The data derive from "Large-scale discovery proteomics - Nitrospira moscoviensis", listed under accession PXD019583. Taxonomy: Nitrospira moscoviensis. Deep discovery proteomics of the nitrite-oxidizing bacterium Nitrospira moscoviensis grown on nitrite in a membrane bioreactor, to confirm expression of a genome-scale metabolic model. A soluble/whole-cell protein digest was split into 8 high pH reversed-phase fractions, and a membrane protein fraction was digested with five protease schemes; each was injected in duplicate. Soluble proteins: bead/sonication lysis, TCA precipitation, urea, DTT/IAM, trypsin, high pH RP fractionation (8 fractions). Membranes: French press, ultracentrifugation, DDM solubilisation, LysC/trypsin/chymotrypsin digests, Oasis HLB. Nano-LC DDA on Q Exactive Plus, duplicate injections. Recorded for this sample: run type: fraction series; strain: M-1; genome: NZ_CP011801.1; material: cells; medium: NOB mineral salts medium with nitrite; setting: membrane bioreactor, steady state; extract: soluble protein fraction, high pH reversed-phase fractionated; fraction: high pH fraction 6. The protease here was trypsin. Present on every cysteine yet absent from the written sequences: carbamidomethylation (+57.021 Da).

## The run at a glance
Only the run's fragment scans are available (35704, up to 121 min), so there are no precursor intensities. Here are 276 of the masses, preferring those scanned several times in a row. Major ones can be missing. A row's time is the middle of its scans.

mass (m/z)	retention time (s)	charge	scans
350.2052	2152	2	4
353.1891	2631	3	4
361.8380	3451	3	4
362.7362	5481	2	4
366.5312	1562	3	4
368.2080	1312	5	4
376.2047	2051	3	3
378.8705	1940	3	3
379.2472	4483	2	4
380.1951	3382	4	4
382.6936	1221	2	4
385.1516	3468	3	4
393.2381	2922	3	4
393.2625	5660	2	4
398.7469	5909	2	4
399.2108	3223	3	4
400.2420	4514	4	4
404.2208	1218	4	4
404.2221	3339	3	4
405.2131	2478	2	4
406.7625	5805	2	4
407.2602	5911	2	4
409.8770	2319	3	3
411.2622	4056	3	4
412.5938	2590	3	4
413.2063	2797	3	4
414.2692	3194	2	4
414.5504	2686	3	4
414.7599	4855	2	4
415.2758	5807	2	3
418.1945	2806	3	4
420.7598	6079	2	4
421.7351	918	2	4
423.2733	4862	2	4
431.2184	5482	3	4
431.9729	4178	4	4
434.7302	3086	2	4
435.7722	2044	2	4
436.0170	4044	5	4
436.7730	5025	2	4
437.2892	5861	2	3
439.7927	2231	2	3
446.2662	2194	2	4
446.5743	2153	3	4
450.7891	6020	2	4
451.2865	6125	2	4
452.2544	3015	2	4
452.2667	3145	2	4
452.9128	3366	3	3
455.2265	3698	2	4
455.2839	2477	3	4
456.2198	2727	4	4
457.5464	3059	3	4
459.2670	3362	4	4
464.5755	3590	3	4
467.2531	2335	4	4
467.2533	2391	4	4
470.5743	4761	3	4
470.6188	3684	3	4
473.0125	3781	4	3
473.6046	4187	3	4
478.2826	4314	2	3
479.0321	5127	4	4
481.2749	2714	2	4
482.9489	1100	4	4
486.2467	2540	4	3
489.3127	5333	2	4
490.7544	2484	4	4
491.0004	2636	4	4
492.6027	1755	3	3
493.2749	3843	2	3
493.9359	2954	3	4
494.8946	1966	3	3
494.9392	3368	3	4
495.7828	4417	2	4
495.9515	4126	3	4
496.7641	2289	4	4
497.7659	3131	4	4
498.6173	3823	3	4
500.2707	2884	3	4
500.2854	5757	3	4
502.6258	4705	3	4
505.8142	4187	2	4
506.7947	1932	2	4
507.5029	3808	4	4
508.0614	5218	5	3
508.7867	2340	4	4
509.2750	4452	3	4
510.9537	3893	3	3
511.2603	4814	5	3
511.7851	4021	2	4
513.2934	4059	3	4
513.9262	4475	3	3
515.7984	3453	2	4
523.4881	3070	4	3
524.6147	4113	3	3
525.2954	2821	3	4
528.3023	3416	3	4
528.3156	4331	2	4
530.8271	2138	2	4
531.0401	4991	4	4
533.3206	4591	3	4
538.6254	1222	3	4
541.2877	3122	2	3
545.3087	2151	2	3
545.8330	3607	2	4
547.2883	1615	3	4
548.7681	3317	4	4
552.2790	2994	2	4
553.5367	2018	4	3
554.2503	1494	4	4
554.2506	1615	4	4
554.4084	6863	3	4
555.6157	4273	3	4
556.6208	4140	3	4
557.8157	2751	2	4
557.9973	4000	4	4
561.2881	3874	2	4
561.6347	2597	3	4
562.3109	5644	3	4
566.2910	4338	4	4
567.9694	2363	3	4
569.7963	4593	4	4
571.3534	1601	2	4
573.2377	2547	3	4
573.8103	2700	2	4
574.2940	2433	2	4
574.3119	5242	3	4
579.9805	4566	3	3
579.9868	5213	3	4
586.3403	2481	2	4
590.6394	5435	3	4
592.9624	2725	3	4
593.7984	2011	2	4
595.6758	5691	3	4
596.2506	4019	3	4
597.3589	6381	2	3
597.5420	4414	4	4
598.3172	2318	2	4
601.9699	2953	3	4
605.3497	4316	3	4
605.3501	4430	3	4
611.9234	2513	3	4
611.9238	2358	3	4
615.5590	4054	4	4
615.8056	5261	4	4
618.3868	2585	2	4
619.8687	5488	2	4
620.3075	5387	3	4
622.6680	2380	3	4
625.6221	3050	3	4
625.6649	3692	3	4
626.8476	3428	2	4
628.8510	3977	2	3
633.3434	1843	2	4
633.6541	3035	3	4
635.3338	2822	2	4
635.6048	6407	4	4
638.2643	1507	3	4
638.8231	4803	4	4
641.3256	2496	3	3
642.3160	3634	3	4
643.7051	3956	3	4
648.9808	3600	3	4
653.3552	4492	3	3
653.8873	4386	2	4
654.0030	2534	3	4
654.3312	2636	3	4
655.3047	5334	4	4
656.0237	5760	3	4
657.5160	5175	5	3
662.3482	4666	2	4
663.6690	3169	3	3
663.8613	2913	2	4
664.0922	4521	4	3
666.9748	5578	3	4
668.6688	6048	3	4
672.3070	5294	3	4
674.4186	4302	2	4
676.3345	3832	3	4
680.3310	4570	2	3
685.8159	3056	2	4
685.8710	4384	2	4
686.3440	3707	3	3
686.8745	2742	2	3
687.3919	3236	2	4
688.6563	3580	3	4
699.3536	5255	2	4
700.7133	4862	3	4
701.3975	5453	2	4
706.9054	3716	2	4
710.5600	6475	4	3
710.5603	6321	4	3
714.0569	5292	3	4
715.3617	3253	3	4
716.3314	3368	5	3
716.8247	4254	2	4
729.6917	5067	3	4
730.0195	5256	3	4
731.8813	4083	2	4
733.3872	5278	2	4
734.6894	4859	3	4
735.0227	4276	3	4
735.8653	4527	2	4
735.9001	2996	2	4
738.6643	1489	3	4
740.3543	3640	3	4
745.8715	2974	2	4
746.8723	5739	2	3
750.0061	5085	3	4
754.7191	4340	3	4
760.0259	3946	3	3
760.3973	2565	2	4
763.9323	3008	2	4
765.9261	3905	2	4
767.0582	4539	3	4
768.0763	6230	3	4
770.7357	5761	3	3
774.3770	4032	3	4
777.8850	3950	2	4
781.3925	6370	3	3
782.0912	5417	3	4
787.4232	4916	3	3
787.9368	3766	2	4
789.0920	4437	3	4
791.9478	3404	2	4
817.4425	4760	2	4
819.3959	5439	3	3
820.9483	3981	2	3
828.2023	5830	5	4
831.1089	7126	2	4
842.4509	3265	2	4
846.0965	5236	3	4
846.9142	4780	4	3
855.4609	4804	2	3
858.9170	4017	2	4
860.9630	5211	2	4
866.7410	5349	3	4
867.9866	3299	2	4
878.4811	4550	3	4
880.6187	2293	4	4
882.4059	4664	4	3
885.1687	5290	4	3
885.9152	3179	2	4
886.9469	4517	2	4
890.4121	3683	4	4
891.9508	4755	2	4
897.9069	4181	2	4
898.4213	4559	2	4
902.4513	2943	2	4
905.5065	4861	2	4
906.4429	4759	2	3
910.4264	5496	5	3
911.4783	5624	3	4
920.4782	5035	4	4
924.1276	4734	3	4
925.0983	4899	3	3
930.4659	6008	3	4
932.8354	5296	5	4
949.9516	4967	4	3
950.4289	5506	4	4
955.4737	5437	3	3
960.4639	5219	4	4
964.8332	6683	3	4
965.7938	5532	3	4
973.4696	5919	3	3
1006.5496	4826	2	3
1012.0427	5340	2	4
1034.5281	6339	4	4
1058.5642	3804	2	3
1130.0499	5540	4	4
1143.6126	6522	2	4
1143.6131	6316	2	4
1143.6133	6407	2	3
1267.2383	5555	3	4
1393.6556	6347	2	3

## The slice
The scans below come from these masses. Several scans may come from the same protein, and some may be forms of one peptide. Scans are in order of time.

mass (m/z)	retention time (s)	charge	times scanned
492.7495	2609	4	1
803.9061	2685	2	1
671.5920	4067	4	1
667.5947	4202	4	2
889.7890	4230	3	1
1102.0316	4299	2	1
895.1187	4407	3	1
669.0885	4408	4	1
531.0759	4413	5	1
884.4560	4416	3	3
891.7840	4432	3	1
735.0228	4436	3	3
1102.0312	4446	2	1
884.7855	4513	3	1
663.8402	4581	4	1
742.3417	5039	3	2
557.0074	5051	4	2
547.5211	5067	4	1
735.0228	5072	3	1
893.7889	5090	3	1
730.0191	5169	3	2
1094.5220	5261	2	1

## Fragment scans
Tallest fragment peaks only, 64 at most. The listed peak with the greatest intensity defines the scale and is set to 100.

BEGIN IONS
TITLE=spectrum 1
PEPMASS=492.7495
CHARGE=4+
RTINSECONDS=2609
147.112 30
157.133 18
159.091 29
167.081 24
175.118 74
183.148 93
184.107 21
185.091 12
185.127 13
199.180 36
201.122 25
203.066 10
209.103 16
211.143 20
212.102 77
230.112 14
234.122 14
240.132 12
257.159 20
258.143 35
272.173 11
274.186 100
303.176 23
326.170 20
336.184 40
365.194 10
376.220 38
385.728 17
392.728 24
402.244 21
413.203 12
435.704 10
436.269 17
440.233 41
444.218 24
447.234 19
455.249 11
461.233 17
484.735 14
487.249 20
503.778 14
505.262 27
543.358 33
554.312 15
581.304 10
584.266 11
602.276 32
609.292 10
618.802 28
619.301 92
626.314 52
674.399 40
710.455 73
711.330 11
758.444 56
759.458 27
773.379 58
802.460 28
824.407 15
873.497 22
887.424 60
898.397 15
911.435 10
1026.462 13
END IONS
Rank 1: PLDSHKGWISDINETQK, very high
Marked peaks: 147.112 y1; 159.091 imm W; 183.148 a2; 211.143 b2; 257.159 y2-H2O; 258.143 y2-NH3; 326.170 b3; 376.220 y3; 413.203 b4; 461.233 b8++; 487.249 y4-H2O; 505.262 y4; 602.276 y5-NH3; 618.802 b11++; 619.301 y5; 911.435 b16++

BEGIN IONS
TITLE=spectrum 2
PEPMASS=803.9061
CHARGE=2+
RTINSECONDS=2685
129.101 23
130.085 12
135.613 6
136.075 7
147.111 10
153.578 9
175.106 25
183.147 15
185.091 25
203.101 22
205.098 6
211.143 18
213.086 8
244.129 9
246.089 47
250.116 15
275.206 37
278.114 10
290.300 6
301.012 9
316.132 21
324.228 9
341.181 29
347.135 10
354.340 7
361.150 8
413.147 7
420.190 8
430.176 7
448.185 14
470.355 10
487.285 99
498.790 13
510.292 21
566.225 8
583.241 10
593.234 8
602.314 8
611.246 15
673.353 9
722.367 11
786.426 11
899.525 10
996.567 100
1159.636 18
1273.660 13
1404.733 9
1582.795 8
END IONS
Rank 1: TTMNYPIIADPDKK, very high
Marked peaks: 129.101 y1-H2O; 130.085 y1-NH3; 136.075 imm Y; 147.111 y1; 175.106 a2; 183.147 internal PI-CO; 185.091 b2-H2O; 203.101 b2; 211.143 internal PI; 213.086 internal DP; 244.129 internal DK; 246.089 internal MN; 250.116 internal NY-CO; 275.206 y2; 278.114 internal NY; 316.132 b3-H2O; 324.228 internal PII; 341.181 internal PDK; 347.135 internal TMN; 420.190 a4; 430.176 b4-H2O; 448.185 b4; 487.285 y4; 498.790 y9++; 510.292 internal PIIAD; 593.234 b5-H2O; 602.314 y5; 611.246 b5; 673.353 y6; 786.426 y7; 899.525 y8; 996.567 y9; 1159.636 y10; 1273.660 y11; 1404.733 y12

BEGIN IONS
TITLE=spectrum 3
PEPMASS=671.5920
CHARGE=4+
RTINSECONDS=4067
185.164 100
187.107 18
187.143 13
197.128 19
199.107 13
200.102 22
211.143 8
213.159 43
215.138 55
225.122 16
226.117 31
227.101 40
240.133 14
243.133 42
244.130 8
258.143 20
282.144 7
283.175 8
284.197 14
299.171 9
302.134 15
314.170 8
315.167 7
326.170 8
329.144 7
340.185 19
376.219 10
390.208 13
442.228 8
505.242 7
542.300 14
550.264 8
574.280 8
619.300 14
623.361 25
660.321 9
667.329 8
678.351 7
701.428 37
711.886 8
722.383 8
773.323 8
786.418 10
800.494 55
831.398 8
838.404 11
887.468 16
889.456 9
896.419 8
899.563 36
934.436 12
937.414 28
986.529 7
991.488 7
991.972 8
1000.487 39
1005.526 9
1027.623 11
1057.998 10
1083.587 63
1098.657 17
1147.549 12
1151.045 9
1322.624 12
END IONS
Rank 1: VIAVSVDPLDSHKGW[+31.9898]ISDINETQK, very low
Marked peaks: 185.164 a2; 213.159 b2; 244.130 y4-H2O++; 258.143 y2-NH3; 284.197 b3; 302.134 internal SVD; 326.170 internal DPL; 376.219 y3; 550.264 internal PLDSH; 619.300 y5; 667.329 y17+++; 678.351 internal PLDSHK; 934.436 y8; 991.488 y17-H2O++; 991.972 y17-NH3++; 1000.487 y17++; 1057.998 y18++; 1151.045 y20++; 1322.624 y11

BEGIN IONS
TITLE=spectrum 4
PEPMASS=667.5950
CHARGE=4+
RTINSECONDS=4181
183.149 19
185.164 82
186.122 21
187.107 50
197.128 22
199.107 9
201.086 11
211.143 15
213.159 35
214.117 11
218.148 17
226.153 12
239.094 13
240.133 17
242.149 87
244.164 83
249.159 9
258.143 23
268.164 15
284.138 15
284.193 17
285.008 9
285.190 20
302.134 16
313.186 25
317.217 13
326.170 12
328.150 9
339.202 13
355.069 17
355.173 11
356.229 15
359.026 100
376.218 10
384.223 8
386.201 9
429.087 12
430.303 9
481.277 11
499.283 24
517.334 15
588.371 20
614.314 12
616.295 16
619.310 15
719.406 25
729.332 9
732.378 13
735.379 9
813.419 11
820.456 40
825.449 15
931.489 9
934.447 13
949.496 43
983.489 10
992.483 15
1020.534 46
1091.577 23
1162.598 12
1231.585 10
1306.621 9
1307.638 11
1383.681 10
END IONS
Rank 1: VIAVSVDPLDSHKGW[+15.9949]ISDINETQK, low
Marked peaks: 185.164 a2; 213.159 b2; 258.143 y2-NH3; 284.193 b3; 376.218 y3; 616.295 y10-H2O++; 619.310 y5; 732.378 y6; 934.447 y8; 983.489 y17-H2O++; 992.483 y17++; 1231.585 y10-H2O; 1306.621 y11

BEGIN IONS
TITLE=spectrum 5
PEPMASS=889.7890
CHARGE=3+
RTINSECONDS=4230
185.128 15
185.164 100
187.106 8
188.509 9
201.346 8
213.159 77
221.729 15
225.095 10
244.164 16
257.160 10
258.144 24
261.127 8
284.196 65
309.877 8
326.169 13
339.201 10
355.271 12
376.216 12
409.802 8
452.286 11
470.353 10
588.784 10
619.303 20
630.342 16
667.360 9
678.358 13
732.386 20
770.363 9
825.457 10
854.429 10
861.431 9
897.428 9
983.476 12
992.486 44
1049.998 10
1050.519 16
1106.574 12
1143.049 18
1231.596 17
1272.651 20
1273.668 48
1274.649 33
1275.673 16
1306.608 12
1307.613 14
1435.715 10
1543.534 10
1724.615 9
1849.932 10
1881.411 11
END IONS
Rank 1: VIAVSVDPLDSHKGW[+15.9949]ISDINETQK, very low
Marked peaks: 185.128 internal IA; 185.164 a2; 187.106 internal VS; 213.159 b2; 225.095 internal SH; 257.160 y2-H2O; 258.144 y2-NH3; 284.196 b3; 326.169 internal DPL; 376.216 y3; 452.286 b5-H2O; 619.303 y5; 678.358 internal PLDSHK; 732.386 y6; 983.476 y17-H2O++; 992.486 y17++; 1049.998 y18++; 1143.049 y20++; 1231.596 y10-H2O; 1306.608 y11; 1307.613 y11 13C

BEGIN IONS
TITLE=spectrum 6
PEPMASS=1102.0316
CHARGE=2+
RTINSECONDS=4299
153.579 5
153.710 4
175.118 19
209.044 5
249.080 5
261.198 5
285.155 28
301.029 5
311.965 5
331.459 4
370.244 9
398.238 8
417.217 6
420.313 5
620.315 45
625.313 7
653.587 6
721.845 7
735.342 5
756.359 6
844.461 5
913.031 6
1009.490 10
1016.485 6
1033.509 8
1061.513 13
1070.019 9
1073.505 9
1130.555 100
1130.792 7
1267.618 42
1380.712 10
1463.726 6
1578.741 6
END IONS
Rank 1: VANLYDM[+15.9949]IHPNALDNMTVR, very high
Marked peaks: 175.118 y1; 285.155 b3; 370.244 a4; 398.238 b4; 620.315 y5; 625.313 y11-H2O++; 735.342 y6; 1016.485 y9-NH3; 1033.509 y9; 1073.505 b9; 1130.555 y10; 1267.618 y11; 1380.712 y12

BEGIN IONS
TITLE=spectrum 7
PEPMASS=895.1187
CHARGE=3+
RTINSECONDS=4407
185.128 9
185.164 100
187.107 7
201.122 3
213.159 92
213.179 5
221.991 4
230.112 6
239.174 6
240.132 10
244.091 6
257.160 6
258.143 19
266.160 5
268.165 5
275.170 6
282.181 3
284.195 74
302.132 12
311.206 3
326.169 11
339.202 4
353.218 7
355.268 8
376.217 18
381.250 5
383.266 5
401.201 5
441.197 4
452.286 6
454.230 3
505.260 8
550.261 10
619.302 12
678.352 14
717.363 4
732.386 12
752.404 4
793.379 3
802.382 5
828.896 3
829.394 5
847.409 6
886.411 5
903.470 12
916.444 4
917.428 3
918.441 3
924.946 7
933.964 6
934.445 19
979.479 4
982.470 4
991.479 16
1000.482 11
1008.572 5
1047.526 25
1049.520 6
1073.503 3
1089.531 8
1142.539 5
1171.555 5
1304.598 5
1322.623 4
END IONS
Compared with scan 1, this peptide measures about 715.37 Da heavier. The peaks in common include scan 1's y3, y4 and y5.
Rank 1: VIAVSVDPLDSHKGW[+31.9898]ISDINETQK, high
Marked peaks: 185.128 internal IA; 185.164 a2; 187.107 internal VS; 201.122 internal IS; 213.159 b2; 230.112 internal TQ; 244.091 internal NE; 257.160 y2-H2O; 258.143 y2-NH3; 266.160 internal HK; 275.170 y2; 284.195 b3; 302.132 internal SVD; 326.169 internal DPL; 355.268 a4; 376.217 y3; 383.266 b4; 401.201 internal VSVD; 441.197 internal DPLD; 452.286 b5-H2O; 505.260 y4; 550.261 internal PLDSH; 619.302 y5; 678.352 internal PLDSHK; 732.386 y6; 828.896 y14-H2O++; 829.394 y7-H2O; 847.409 y7; 886.411 y15-H2O++; 916.444 y8-H2O; 917.428 y8-NH3; 934.445 y8; 991.479 y17-H2O++; 1000.482 y17++; 1047.526 y9; 1142.539 y20-NH3++; 1304.598 y11-H2O; 1322.623 y11

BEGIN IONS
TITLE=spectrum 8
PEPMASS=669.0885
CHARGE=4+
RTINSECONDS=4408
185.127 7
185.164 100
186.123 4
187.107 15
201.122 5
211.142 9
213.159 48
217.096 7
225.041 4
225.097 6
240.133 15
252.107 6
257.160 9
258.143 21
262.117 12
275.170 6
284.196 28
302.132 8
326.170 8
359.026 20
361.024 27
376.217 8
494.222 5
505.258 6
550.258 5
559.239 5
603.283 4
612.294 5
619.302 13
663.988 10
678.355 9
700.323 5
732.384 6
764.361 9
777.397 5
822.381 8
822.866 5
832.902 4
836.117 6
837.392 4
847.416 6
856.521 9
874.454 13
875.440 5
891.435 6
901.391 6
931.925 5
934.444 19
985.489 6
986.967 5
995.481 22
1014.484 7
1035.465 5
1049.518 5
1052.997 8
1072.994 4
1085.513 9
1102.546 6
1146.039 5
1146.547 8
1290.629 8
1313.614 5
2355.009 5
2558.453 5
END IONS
Against scan 7, the neutral mass is about 10.01 Da lighter. Recurring here: that scan's b3, y2, y3, y4, y5, y6, y7 and y8. Shifted by that mass, divided by the ion's charge: scan 7's y17++ to 995.481.
Rank 1: VIAVSVDPLDSHKGWISDINETQK with a sodium ion in place of a proton (+21.982 Da); the site is not settled, high
Marked peaks: 185.127 internal IA; 185.164 a2; 186.123 internal KG; 187.107 internal VS; 201.122 internal IS; 211.142 internal PL; 213.159 b2; 225.097 internal SH; 257.160 y2-H2O; 258.143 y2-NH3; 275.170 y2; 284.196 b3; 302.132 internal SVD; 326.170 internal DPL; 376.217 y3; 505.258 y4; 619.302 y5; 663.988 y17+++; 732.384 y6; 764.361 y20+++; 847.416 y7; 934.444 y8; 986.967 y17-NH3++; 995.481 y17++; 1052.997 y18++; 1146.039 y20++; 1146.547 y20++ 13C; 1290.629 y11

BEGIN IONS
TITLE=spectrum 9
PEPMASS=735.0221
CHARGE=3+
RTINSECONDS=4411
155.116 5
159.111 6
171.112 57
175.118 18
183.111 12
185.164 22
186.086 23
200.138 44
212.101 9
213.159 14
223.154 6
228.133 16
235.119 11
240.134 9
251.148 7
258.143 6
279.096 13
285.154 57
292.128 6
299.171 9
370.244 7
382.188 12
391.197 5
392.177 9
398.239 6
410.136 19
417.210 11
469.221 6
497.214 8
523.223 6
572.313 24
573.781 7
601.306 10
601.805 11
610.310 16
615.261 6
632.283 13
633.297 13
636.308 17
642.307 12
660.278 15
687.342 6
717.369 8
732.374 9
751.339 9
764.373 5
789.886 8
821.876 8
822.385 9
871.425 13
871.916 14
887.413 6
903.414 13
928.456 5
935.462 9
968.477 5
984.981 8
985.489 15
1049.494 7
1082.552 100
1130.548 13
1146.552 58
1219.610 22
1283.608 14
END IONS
Same neutral mass as scan 6, at another charge, but 2 min later. A modification may sit on another residue here, which would move the fragments between the two sites. Shared peaks include that scan's b3, b4 and y1.
Rank 1: VANLYDMIHPNALDNM[+15.9949]TVR, very high
Marked peaks: 171.112 b2; 175.118 y1; 285.154 b3; 299.171 internal ANL; 370.244 a4; 382.188 internal MIH; 391.197 internal NLY; 392.177 internal LYD; 398.239 b4; 410.136 internal YDM; 497.214 internal DMIH; 523.223 internal LYDM; 572.313 y5-CH4SO; 573.781 y10++; 610.310 y11-CH4SO++; 633.297 y11-H2O++; 636.308 y5; 642.307 y11++; 687.342 y6-CH4SO; 732.374 y13-CH4SO++; 751.339 y6; 764.373 y13++; 789.886 y14-CH4SO++; 821.876 y14++; 822.385 y14++ 13C; 903.414 y15++; 935.462 y8; 1049.494 y9; 1082.552 y10-CH4SO; 1146.552 y10; 1219.610 y11-CH4SO; 1283.608 y11

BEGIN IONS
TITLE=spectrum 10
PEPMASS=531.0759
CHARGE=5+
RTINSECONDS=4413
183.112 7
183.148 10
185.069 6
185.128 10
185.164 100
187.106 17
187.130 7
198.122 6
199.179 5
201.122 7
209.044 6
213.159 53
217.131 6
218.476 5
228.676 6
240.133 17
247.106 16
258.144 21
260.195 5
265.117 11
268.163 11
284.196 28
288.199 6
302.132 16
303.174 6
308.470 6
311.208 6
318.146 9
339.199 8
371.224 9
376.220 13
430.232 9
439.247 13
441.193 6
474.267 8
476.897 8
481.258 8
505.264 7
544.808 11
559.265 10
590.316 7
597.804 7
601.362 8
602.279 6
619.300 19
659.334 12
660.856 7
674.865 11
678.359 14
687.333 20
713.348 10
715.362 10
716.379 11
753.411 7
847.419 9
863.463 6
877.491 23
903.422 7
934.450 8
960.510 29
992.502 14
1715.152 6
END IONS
Relative to scan 8, this peptide measures about 21.98 Da lighter. Shared peaks include that scan's b2, b3, y3, y4, y5, y7 and y8.
Rank 1: VIAVSVDPLDSHKGWISDINETQK, high
Marked peaks: 183.112 internal IS-H2O; 185.128 internal IA; 185.164 a2; 187.106 internal VS; 201.122 internal IS; 213.159 b2; 258.144 y2-NH3; 284.196 b3; 376.220 y3; 505.264 y4; 602.279 y5-NH3; 619.300 y5; 678.359 b19+++; 715.362 y6-NH3; 716.379 b20+++; 847.419 y7; 934.450 y8; 960.510 b18++

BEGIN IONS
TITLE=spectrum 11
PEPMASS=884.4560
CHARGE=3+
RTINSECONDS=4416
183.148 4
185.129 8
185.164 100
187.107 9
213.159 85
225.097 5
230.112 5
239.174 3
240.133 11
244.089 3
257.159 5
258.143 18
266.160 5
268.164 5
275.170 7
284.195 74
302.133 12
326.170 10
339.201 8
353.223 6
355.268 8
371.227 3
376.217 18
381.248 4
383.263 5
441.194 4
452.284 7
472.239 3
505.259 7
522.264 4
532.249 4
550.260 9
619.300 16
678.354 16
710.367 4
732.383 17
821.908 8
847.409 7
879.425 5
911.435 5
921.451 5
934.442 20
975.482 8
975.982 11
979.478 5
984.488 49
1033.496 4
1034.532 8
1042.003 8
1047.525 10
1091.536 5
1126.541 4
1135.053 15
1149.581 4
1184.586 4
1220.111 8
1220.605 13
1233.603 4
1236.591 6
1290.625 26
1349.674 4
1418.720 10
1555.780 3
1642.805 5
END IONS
The same neutral mass as scan 10, in a different charge state and at about the same time. Shared peaks include scan 10's b2, b3, y3, y4, y5, y7 and y8.
Rank 1: VIAVSVDPLDSHKGWISDINETQK, very high
Marked peaks: 185.129 internal IA; 185.164 a2; 187.107 internal VS; 213.159 b2; 225.097 internal SH; 230.112 internal TQ; 244.089 internal NE; 257.159 y2-H2O; 258.143 y2-NH3; 266.160 internal HK; 275.170 y2; 284.195 b3; 302.133 internal SVD; 326.170 internal DPL; 355.268 a4; 371.227 internal IAVS; 376.217 y3; 383.263 b4; 441.194 internal DPLD; 452.284 b5-H2O; 505.259 y4; 550.260 internal PLDSH; 619.300 y5; 678.354 internal PLDSHK; 732.383 y6; 821.908 y14++; 847.409 y7; 879.425 y15++; 934.442 y8; 975.482 y17-H2O++; 975.982 y17-NH3++; 984.488 y17++; 1033.496 y18-NH3++; 1042.003 y18++; 1047.525 y9; 1091.536 y19++; 1126.541 y20-NH3++; 1135.053 y20++; 1184.586 y21++; 1220.111 y22++; 1220.605 y22++ 13C; 1233.603 y10; 1290.625 y11; 1418.720 y12; 1555.780 y13; 1642.805 y14

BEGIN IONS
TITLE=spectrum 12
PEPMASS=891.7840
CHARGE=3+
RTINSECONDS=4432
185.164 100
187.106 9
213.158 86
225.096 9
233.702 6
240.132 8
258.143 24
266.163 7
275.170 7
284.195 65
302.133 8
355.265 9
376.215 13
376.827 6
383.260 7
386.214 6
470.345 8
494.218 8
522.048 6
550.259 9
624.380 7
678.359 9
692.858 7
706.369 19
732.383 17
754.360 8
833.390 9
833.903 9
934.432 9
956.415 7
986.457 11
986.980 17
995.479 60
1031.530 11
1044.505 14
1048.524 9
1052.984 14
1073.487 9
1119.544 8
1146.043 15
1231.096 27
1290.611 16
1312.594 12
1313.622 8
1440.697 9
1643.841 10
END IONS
Rank 1: VIAVSVDPLDSHKGWISDINETQK, carrying a sodium ion in place of a proton (+21.982 Da) at an undetermined site, low
Marked peaks: 185.164 a2; 187.106 internal VS; 213.158 b2; 225.096 internal SH; 258.143 y2-NH3; 275.170 y2; 284.195 b3; 302.133 internal SVD; 355.265 a4; 376.215 y3; 383.260 b4; 550.259 internal PLDSH; 732.383 y6; 956.415 y8; 995.479 y17++; 1052.984 y18++; 1146.043 y20++; 1231.096 y22++; 1312.594 y11; 1440.697 y12

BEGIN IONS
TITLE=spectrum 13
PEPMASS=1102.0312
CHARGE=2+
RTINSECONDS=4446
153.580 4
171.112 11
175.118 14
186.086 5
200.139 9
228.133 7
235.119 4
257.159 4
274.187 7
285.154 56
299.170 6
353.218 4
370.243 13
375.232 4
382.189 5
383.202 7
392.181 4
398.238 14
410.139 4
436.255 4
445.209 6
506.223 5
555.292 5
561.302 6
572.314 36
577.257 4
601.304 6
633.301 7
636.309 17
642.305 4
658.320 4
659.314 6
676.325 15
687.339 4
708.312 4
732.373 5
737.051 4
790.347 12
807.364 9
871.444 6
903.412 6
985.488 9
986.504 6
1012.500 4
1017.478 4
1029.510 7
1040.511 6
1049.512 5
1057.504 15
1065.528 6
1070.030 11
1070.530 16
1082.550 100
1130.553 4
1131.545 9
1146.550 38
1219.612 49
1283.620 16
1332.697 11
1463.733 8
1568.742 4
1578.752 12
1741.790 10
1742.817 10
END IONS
The same precursor as scan 6, but 2 min later. A modification may sit on another residue here, which would move the fragments between the two sites. Shared peaks include that scan's b3, b4 and y1.
Rank 1: VANLYDMIHPNALDNM[+15.9949]TVR, very high
Marked peaks: 171.112 b2; 175.118 y1; 257.159 a3; 274.187 y2; 285.154 b3; 299.170 internal ANL; 370.243 a4; 375.232 y3; 382.189 internal MIH; 392.181 internal LYD; 398.238 b4; 410.139 internal YDM; 506.223 internal NLYD; 561.302 b5; 572.314 y5-CH4SO; 633.301 y11-H2O++; 636.309 y5; 642.305 y11++; 658.320 b6-H2O; 676.325 b6; 687.339 y6-CH4SO; 807.364 b7; 903.412 y15++; 1029.510 a9; 1057.504 b9; 1070.030 parent-CH4SO++; 1070.530 parent-CH4SO++ 13C; 1082.550 y10-CH4SO; 1146.550 y10; 1219.612 y11-CH4SO; 1332.697 y12-CH4SO; 1463.733 y13-CH4SO; 1578.752 y14-CH4SO

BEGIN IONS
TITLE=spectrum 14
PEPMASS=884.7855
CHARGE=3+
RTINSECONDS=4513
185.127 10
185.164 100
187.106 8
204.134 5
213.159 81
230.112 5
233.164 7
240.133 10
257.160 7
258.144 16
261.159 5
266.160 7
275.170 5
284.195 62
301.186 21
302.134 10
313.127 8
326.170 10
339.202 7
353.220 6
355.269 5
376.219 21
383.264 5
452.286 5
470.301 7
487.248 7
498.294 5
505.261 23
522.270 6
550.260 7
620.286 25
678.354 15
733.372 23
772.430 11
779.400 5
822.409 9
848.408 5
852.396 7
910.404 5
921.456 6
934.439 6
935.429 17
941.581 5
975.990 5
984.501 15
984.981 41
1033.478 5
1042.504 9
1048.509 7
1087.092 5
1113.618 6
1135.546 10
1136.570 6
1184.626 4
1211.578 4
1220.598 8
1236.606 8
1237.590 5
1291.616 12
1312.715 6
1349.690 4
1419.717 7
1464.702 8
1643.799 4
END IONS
Against scan 11, this peptide measures about 0.99 Da heavier. The peaks in common include that scan's b2, b3, b4, y2, y3 and y4. Shifted by that mass: that scan's y5 to 620.286, y6 to 733.372, y7 to 848.408, y8 to 935.429, y9 to 1048.509.
Rank 1: VIAVSVDPLDSHKGWISDIN[+0.9840]ETQK, very high
Marked peaks: 185.127 internal IA; 185.164 a2; 187.106 internal VS; 213.159 b2; 230.112 internal TQ; 257.160 y2-H2O; 258.144 y2-NH3; 266.160 internal HK; 275.170 y2; 284.195 b3; 302.134 y5-NH3++; 326.170 internal DPL; 355.269 a4; 376.219 y3; 383.264 b4; 452.286 b5-H2O; 470.301 b5; 487.248 y4-H2O; 505.261 y4; 550.260 internal PLDSH; 620.286 y5; 678.354 internal PLDSHK; 733.372 y6; 822.409 y14++; 848.408 y7; 935.429 y8; 975.990 y17-H2O++; 984.981 y17++; 1033.478 y18-H2O++; 1042.504 y18++; 1048.509 y9; 1135.546 y20++; 1211.578 y22-H2O++; 1220.598 y22++; 1291.616 y11; 1419.717 y12; 1643.799 y14

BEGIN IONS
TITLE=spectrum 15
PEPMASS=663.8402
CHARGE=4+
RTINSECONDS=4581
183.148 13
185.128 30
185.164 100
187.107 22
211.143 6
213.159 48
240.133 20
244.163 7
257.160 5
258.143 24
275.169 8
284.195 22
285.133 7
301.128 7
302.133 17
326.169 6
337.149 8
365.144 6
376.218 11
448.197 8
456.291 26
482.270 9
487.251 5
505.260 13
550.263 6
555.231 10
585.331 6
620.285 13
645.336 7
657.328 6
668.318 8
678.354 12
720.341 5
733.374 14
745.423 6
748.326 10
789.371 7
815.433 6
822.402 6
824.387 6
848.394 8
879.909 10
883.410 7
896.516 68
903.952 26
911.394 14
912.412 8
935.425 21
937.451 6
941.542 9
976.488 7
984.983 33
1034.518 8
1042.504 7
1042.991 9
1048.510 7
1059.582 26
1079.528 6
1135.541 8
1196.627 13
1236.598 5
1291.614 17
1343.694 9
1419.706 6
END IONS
The same neutral mass as scan 14, in a different charge state. Shared peaks include that scan's y8, y9, y11, y12, y14++, y17++, y18++ and y20++.
Rank 1: VIAVSVDPLDSHKGWISDIN[+0.9840]ETQK, very high
Marked peaks: 183.148 internal PL-CO; 185.128 internal IA; 185.164 a2; 187.107 internal VS; 211.143 internal PL; 213.159 b2; 257.160 y2-H2O; 258.143 y2-NH3; 275.169 y2; 284.195 b3; 302.133 y5-NH3++; 326.169 internal DPL; 376.218 y3; 487.251 y4-H2O; 505.260 y4; 550.263 internal PLDSH; 620.285 y5; 678.354 b19+++; 733.374 y6; 822.402 y14++; 848.394 y7; 879.909 y15++; 935.425 y8; 984.983 y17++; 1042.504 y18++; 1048.510 y9; 1135.541 y20++; 1291.614 y11; 1419.706 y12

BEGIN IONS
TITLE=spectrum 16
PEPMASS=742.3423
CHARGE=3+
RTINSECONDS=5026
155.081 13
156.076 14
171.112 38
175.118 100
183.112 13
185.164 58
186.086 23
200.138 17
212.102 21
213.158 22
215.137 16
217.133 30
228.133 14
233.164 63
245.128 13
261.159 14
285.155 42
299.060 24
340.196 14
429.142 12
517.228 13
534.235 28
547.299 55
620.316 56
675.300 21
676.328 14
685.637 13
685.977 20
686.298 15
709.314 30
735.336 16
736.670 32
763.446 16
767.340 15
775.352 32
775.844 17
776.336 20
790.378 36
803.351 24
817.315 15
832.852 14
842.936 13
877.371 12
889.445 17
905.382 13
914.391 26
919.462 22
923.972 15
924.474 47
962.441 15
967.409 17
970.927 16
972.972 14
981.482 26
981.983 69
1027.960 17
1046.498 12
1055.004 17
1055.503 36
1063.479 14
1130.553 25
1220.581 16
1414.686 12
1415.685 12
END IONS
Rank 1: unknown

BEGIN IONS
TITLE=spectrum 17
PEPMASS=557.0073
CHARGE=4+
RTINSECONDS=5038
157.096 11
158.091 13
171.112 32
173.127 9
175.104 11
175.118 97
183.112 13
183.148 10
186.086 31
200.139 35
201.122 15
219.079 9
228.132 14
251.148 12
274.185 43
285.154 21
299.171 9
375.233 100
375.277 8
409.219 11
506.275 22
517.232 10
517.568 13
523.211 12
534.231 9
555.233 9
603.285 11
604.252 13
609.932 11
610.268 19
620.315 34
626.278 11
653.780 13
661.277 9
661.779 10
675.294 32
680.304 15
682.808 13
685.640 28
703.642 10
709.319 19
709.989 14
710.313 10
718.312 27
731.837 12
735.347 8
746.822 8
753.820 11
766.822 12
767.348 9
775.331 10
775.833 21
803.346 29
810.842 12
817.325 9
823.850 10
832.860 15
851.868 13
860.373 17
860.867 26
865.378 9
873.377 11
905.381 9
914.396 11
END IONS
Relative to scan 6, this peptide measures about 21.95 Da heavier. Shared peaks include that scan's b3, y1, y5 and y6.
Rank 1: VANLYDMIHPNALDNMTVR and a calcium ion in place of two protons (+37.947 Da), position not fixed by the fragments, high
Marked peaks: 158.091 y1-NH3; 171.112 b2; 173.127 internal TV-CO; 175.118 y1; 183.112 internal TV-H2O; 186.086 internal AN; 200.139 internal NL-CO; 201.122 internal TV; 228.132 internal NL; 251.148 internal IH; 274.185 y2; 285.154 b3; 299.171 internal ANL; 375.233 y3; 506.275 y4; 603.285 y5-NH3; 609.932 y15+++; 610.268 y15+++ 13C; 620.315 y5; 653.780 b11++; 685.640 y17+++; 709.319 y18+++; 718.312 y6-NH3; 735.347 y6; 803.346 b14++; 823.850 y14-H2O++; 832.860 y14++; 851.868 b15-NH3++; 860.373 b15++; 860.867 b15++ 13C; 905.381 y15-H2O++; 914.396 y15++

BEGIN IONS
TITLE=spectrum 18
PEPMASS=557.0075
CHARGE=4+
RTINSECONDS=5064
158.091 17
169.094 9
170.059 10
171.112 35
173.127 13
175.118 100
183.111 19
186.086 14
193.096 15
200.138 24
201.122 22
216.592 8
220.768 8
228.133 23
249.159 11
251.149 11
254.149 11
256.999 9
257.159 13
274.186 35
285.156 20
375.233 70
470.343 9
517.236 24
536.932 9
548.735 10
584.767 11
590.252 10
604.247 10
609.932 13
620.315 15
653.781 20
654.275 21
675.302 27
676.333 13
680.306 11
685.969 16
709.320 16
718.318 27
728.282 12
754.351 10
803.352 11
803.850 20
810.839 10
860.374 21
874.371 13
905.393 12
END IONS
Same precursor as scan 17 and at about the same time. A modification may sit on another residue here, which would move the fragments between the two sites. Recurring here: that scan's b14++, b15++, y1, y2, y3, y5, y15+++ and y18+++.
Rank 1: VANLYDMIHPNALDNMTVR and a calcium ion in place of two protons (+37.947 Da), position not fixed by the fragments, high
Marked peaks: 158.091 y1-NH3; 171.112 b2; 173.127 internal TV-CO; 175.118 y1; 183.111 internal TV-H2O; 186.086 internal AN; 200.138 internal NL-CO; 201.122 internal TV; 228.133 internal NL; 251.149 internal IH; 257.159 a3; 274.186 y2; 285.156 b3; 375.233 y3; 517.236 y13+++; 609.932 y15+++; 620.315 y5; 676.333 b6; 709.320 y18+++; 803.352 b14++; 803.850 b14++ 13C; 860.374 b15++; 905.393 y15-H2O++

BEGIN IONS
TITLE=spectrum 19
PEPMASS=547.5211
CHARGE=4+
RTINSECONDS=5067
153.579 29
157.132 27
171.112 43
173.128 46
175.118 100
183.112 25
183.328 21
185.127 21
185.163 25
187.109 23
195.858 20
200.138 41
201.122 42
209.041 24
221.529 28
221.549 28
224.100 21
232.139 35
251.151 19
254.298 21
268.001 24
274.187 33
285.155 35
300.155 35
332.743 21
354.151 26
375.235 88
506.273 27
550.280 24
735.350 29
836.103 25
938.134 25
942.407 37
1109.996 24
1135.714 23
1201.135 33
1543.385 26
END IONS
Compared with scan 9, the neutral mass is about 15.99 Da lighter. Shared peaks include scan 9's b2, b3 and y1. Moved by the same mass: that scan's y6 to 735.350.
Rank 1: VANLYDMIHPNALDNMTVR, high
Marked peaks: 171.112 b2; 175.118 y1; 274.187 y2; 285.155 b3; 300.155 internal ALD; 375.235 y3; 506.273 y4; 735.350 y6

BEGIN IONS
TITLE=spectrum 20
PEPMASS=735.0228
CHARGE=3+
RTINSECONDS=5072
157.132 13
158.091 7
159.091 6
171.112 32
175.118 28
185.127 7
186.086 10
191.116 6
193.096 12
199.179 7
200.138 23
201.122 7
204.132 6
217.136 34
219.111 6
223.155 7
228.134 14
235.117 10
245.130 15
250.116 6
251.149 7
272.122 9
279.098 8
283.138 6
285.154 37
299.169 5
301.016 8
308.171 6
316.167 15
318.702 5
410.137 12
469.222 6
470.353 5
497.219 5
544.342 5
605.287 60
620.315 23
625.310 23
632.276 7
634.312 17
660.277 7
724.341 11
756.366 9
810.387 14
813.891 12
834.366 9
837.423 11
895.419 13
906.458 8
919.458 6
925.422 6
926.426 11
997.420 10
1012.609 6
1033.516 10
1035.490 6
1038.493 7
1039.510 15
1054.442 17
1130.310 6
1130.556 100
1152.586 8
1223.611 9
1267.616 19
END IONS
The same neutral mass as scan 13, at another charge, but 10 min later. A modification may sit on another residue here, which would move the fragments between the two sites. Recurring here: that scan's b2, b3 and y1.
Rank 1: VANLYDM[+15.9949]IHPNALDNMTVR, high
Marked peaks: 158.091 y1-NH3; 171.112 b2; 175.118 y1; 245.130 y4-NH3++; 283.138 internal PNA; 285.154 b3; 299.169 internal ANL; 620.315 y5; 625.310 y11-H2O++; 634.312 y11++; 919.458 y8; 1130.556 y10; 1267.616 y11
Likely co-fragmented peptide: GLHVMDALSEVGYNDPAMMR, 3+, precursor 736.00. Ions: 308.171 b3; 605.287 y5; 724.341 b7; 837.423 b8; 997.420 y8; 1054.442 y9

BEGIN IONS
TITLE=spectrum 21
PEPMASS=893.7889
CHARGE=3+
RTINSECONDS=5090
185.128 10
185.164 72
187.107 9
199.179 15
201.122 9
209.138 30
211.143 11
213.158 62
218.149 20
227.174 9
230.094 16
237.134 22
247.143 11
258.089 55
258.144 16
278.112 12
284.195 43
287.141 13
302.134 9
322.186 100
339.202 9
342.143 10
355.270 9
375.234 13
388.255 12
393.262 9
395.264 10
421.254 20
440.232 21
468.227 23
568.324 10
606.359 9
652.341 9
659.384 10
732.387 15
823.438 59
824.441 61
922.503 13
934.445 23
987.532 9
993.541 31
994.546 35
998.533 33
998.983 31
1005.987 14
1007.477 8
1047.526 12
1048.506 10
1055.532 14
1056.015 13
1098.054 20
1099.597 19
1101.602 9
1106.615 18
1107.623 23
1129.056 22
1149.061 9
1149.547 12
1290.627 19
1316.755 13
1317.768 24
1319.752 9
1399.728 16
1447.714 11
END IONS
Rank 1: VIAVSVDPLDSHK[+27.9949]GWISDINETQK, very low; or VIAVSVDPLDS[+27.9949]HKGWISDINETQK, very low
The doubt is over which residue is modified.
Marked peaks under the best match: 185.164 a2; 213.158 b2; 258.144 y2-NH3; 284.195 b3; 302.134 internal SVD; 732.387 y6; 934.445 y8; 1047.526 y9; 1149.061 y20++; 1290.627 y11

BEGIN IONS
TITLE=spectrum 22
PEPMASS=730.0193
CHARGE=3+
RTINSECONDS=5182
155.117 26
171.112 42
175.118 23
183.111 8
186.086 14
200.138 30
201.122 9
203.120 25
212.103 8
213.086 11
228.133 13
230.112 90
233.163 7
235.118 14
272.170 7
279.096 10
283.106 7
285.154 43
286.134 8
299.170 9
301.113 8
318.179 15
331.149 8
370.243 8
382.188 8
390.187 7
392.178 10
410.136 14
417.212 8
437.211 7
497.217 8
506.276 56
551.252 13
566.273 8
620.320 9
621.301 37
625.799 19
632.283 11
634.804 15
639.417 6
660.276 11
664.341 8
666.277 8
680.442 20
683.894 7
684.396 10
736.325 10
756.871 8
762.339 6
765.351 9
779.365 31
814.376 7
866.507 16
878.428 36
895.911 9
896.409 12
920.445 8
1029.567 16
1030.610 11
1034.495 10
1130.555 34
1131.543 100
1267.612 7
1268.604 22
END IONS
Compared with scan 19, this peptide measures about 0.98 Da heavier. Shared peaks include scan 19's b2, b3, y1 and y4. Shifted by that mass: that scan's y6 to 736.325.
Rank 1: VANLYDMIHPNALDN[+0.9840]MTVR, very high
Marked peaks: 171.112 b2; 175.118 y1; 285.154 b3; 299.170 internal ANL; 382.188 internal MIH; 392.178 internal LYD; 410.136 internal YDM; 497.217 internal DMIH; 506.276 y4; 566.273 y10++; 621.301 y5; 625.799 b11-H2O++; 634.804 b11++; 736.325 y6; 756.871 y13++; 814.376 y14++; 895.911 y15++; 896.409 y15++ 13C; 920.445 b8; 1034.495 y9; 1131.543 y10; 1268.604 b11

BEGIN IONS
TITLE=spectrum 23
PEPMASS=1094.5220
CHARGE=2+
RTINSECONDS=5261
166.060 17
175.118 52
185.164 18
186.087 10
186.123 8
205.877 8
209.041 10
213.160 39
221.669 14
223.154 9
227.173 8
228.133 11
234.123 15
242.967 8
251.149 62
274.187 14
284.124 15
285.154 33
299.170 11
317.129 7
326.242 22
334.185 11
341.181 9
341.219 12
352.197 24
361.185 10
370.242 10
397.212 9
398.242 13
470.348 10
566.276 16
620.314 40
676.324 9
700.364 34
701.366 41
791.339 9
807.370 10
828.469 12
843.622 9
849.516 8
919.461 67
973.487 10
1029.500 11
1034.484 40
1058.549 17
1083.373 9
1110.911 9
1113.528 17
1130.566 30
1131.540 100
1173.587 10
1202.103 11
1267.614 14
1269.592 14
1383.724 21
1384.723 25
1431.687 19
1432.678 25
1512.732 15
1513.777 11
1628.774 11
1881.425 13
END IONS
Same neutral mass as scan 22, in a different charge state. A modification may sit on another residue here, which would move the fragments between the two sites. Shared peaks include scan 22's b3, y1, y9, y10 and y10++.
Rank 1: VANLYDMIHPN[+0.9840]ALDNMTVR, very high
Marked peaks: 175.118 y1; 274.187 y2; 284.124 internal PN[+0.9840]A; 285.154 b3; 299.170 internal ANL; 370.242 a4; 398.242 b4; 566.276 y10++; 620.314 y5; 676.324 b6; 807.370 b7; 919.461 y8; 1034.484 y9; 1113.528 y10-H2O; 1131.540 y10; 1269.592 b11; 1512.732 y13

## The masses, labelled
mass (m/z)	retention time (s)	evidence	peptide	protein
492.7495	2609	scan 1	PLDSHKGWISDINETQK	bcp3
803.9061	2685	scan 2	TTMNYPIIADPDKK	bcp3
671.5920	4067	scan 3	VIAVSVDPLDSHKGW[+31.9898]ISDINETQK (only a guess)	bcp3, if the peptide is right
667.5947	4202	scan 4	VIAVSVDPLDSHKGW[+15.9949]ISDINETQK (only a guess)	bcp3, if the peptide is right
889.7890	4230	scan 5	VIAVSVDPLDSHKGW[+15.9949]ISDINETQK (only a guess)	bcp3, if the peptide is right
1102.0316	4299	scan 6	VANLYDM[+15.9949]IHPNALDNMTVR	bcp3
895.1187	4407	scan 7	VIAVSVDPLDSHKGW[+31.9898]ISDINETQK	bcp3
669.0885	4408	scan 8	VIAVSVDPLDSHKGWISDINETQK + a sodium ion in place of a proton (+21.982 Da) (site open)	bcp3
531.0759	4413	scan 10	VIAVSVDPLDSHKGWISDINETQK	bcp3
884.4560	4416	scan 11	VIAVSVDPLDSHKGWISDINETQK	bcp3
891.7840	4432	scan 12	VIAVSVDPLDSHKGWISDINETQK + a sodium ion in place of a proton (+21.982 Da) (site open) (only a guess)	bcp3, if the peptide is right
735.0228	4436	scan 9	VANLYDMIHPNALDNM[+15.9949]TVR	bcp3
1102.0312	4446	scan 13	VANLYDMIHPNALDNM[+15.9949]TVR	bcp3
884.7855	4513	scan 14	VIAVSVDPLDSHKGWISDIN[+0.9840]ETQK	bcp3
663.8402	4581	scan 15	VIAVSVDPLDSHKGWISDIN[+0.9840]ETQK	bcp3
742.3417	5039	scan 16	no label	-
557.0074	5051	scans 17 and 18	VANLYDMIHPNALDNMTVR + a calcium ion in place of two protons (+37.947 Da) (site open)	bcp3
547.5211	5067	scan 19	VANLYDMIHPNALDNMTVR	bcp3
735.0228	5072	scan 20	VANLYDM[+15.9949]IHPNALDNMTVR	bcp3
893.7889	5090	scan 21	VIAVSVDPLDSHK[+27.9949]GWISDINETQK (only a guess)	bcp3, if the peptide is right
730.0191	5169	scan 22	VANLYDMIHPNALDN[+0.9840]MTVR	bcp3
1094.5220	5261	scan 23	VANLYDMIHPN[+0.9840]ALDNMTVR	bcp3

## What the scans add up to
- Scans 1, 2, 6, 7, 8, 9, 10, 11, 13, 14, 15, 17, 18, 19, 20, 22 and 23: 4 peptides of Peroxiredoxin (bcp3, A0A0K2GCR5). These scans cover residues 66-122 of its 211 residues. Scans 3, 4, 5, 12 and 21 may belong here too.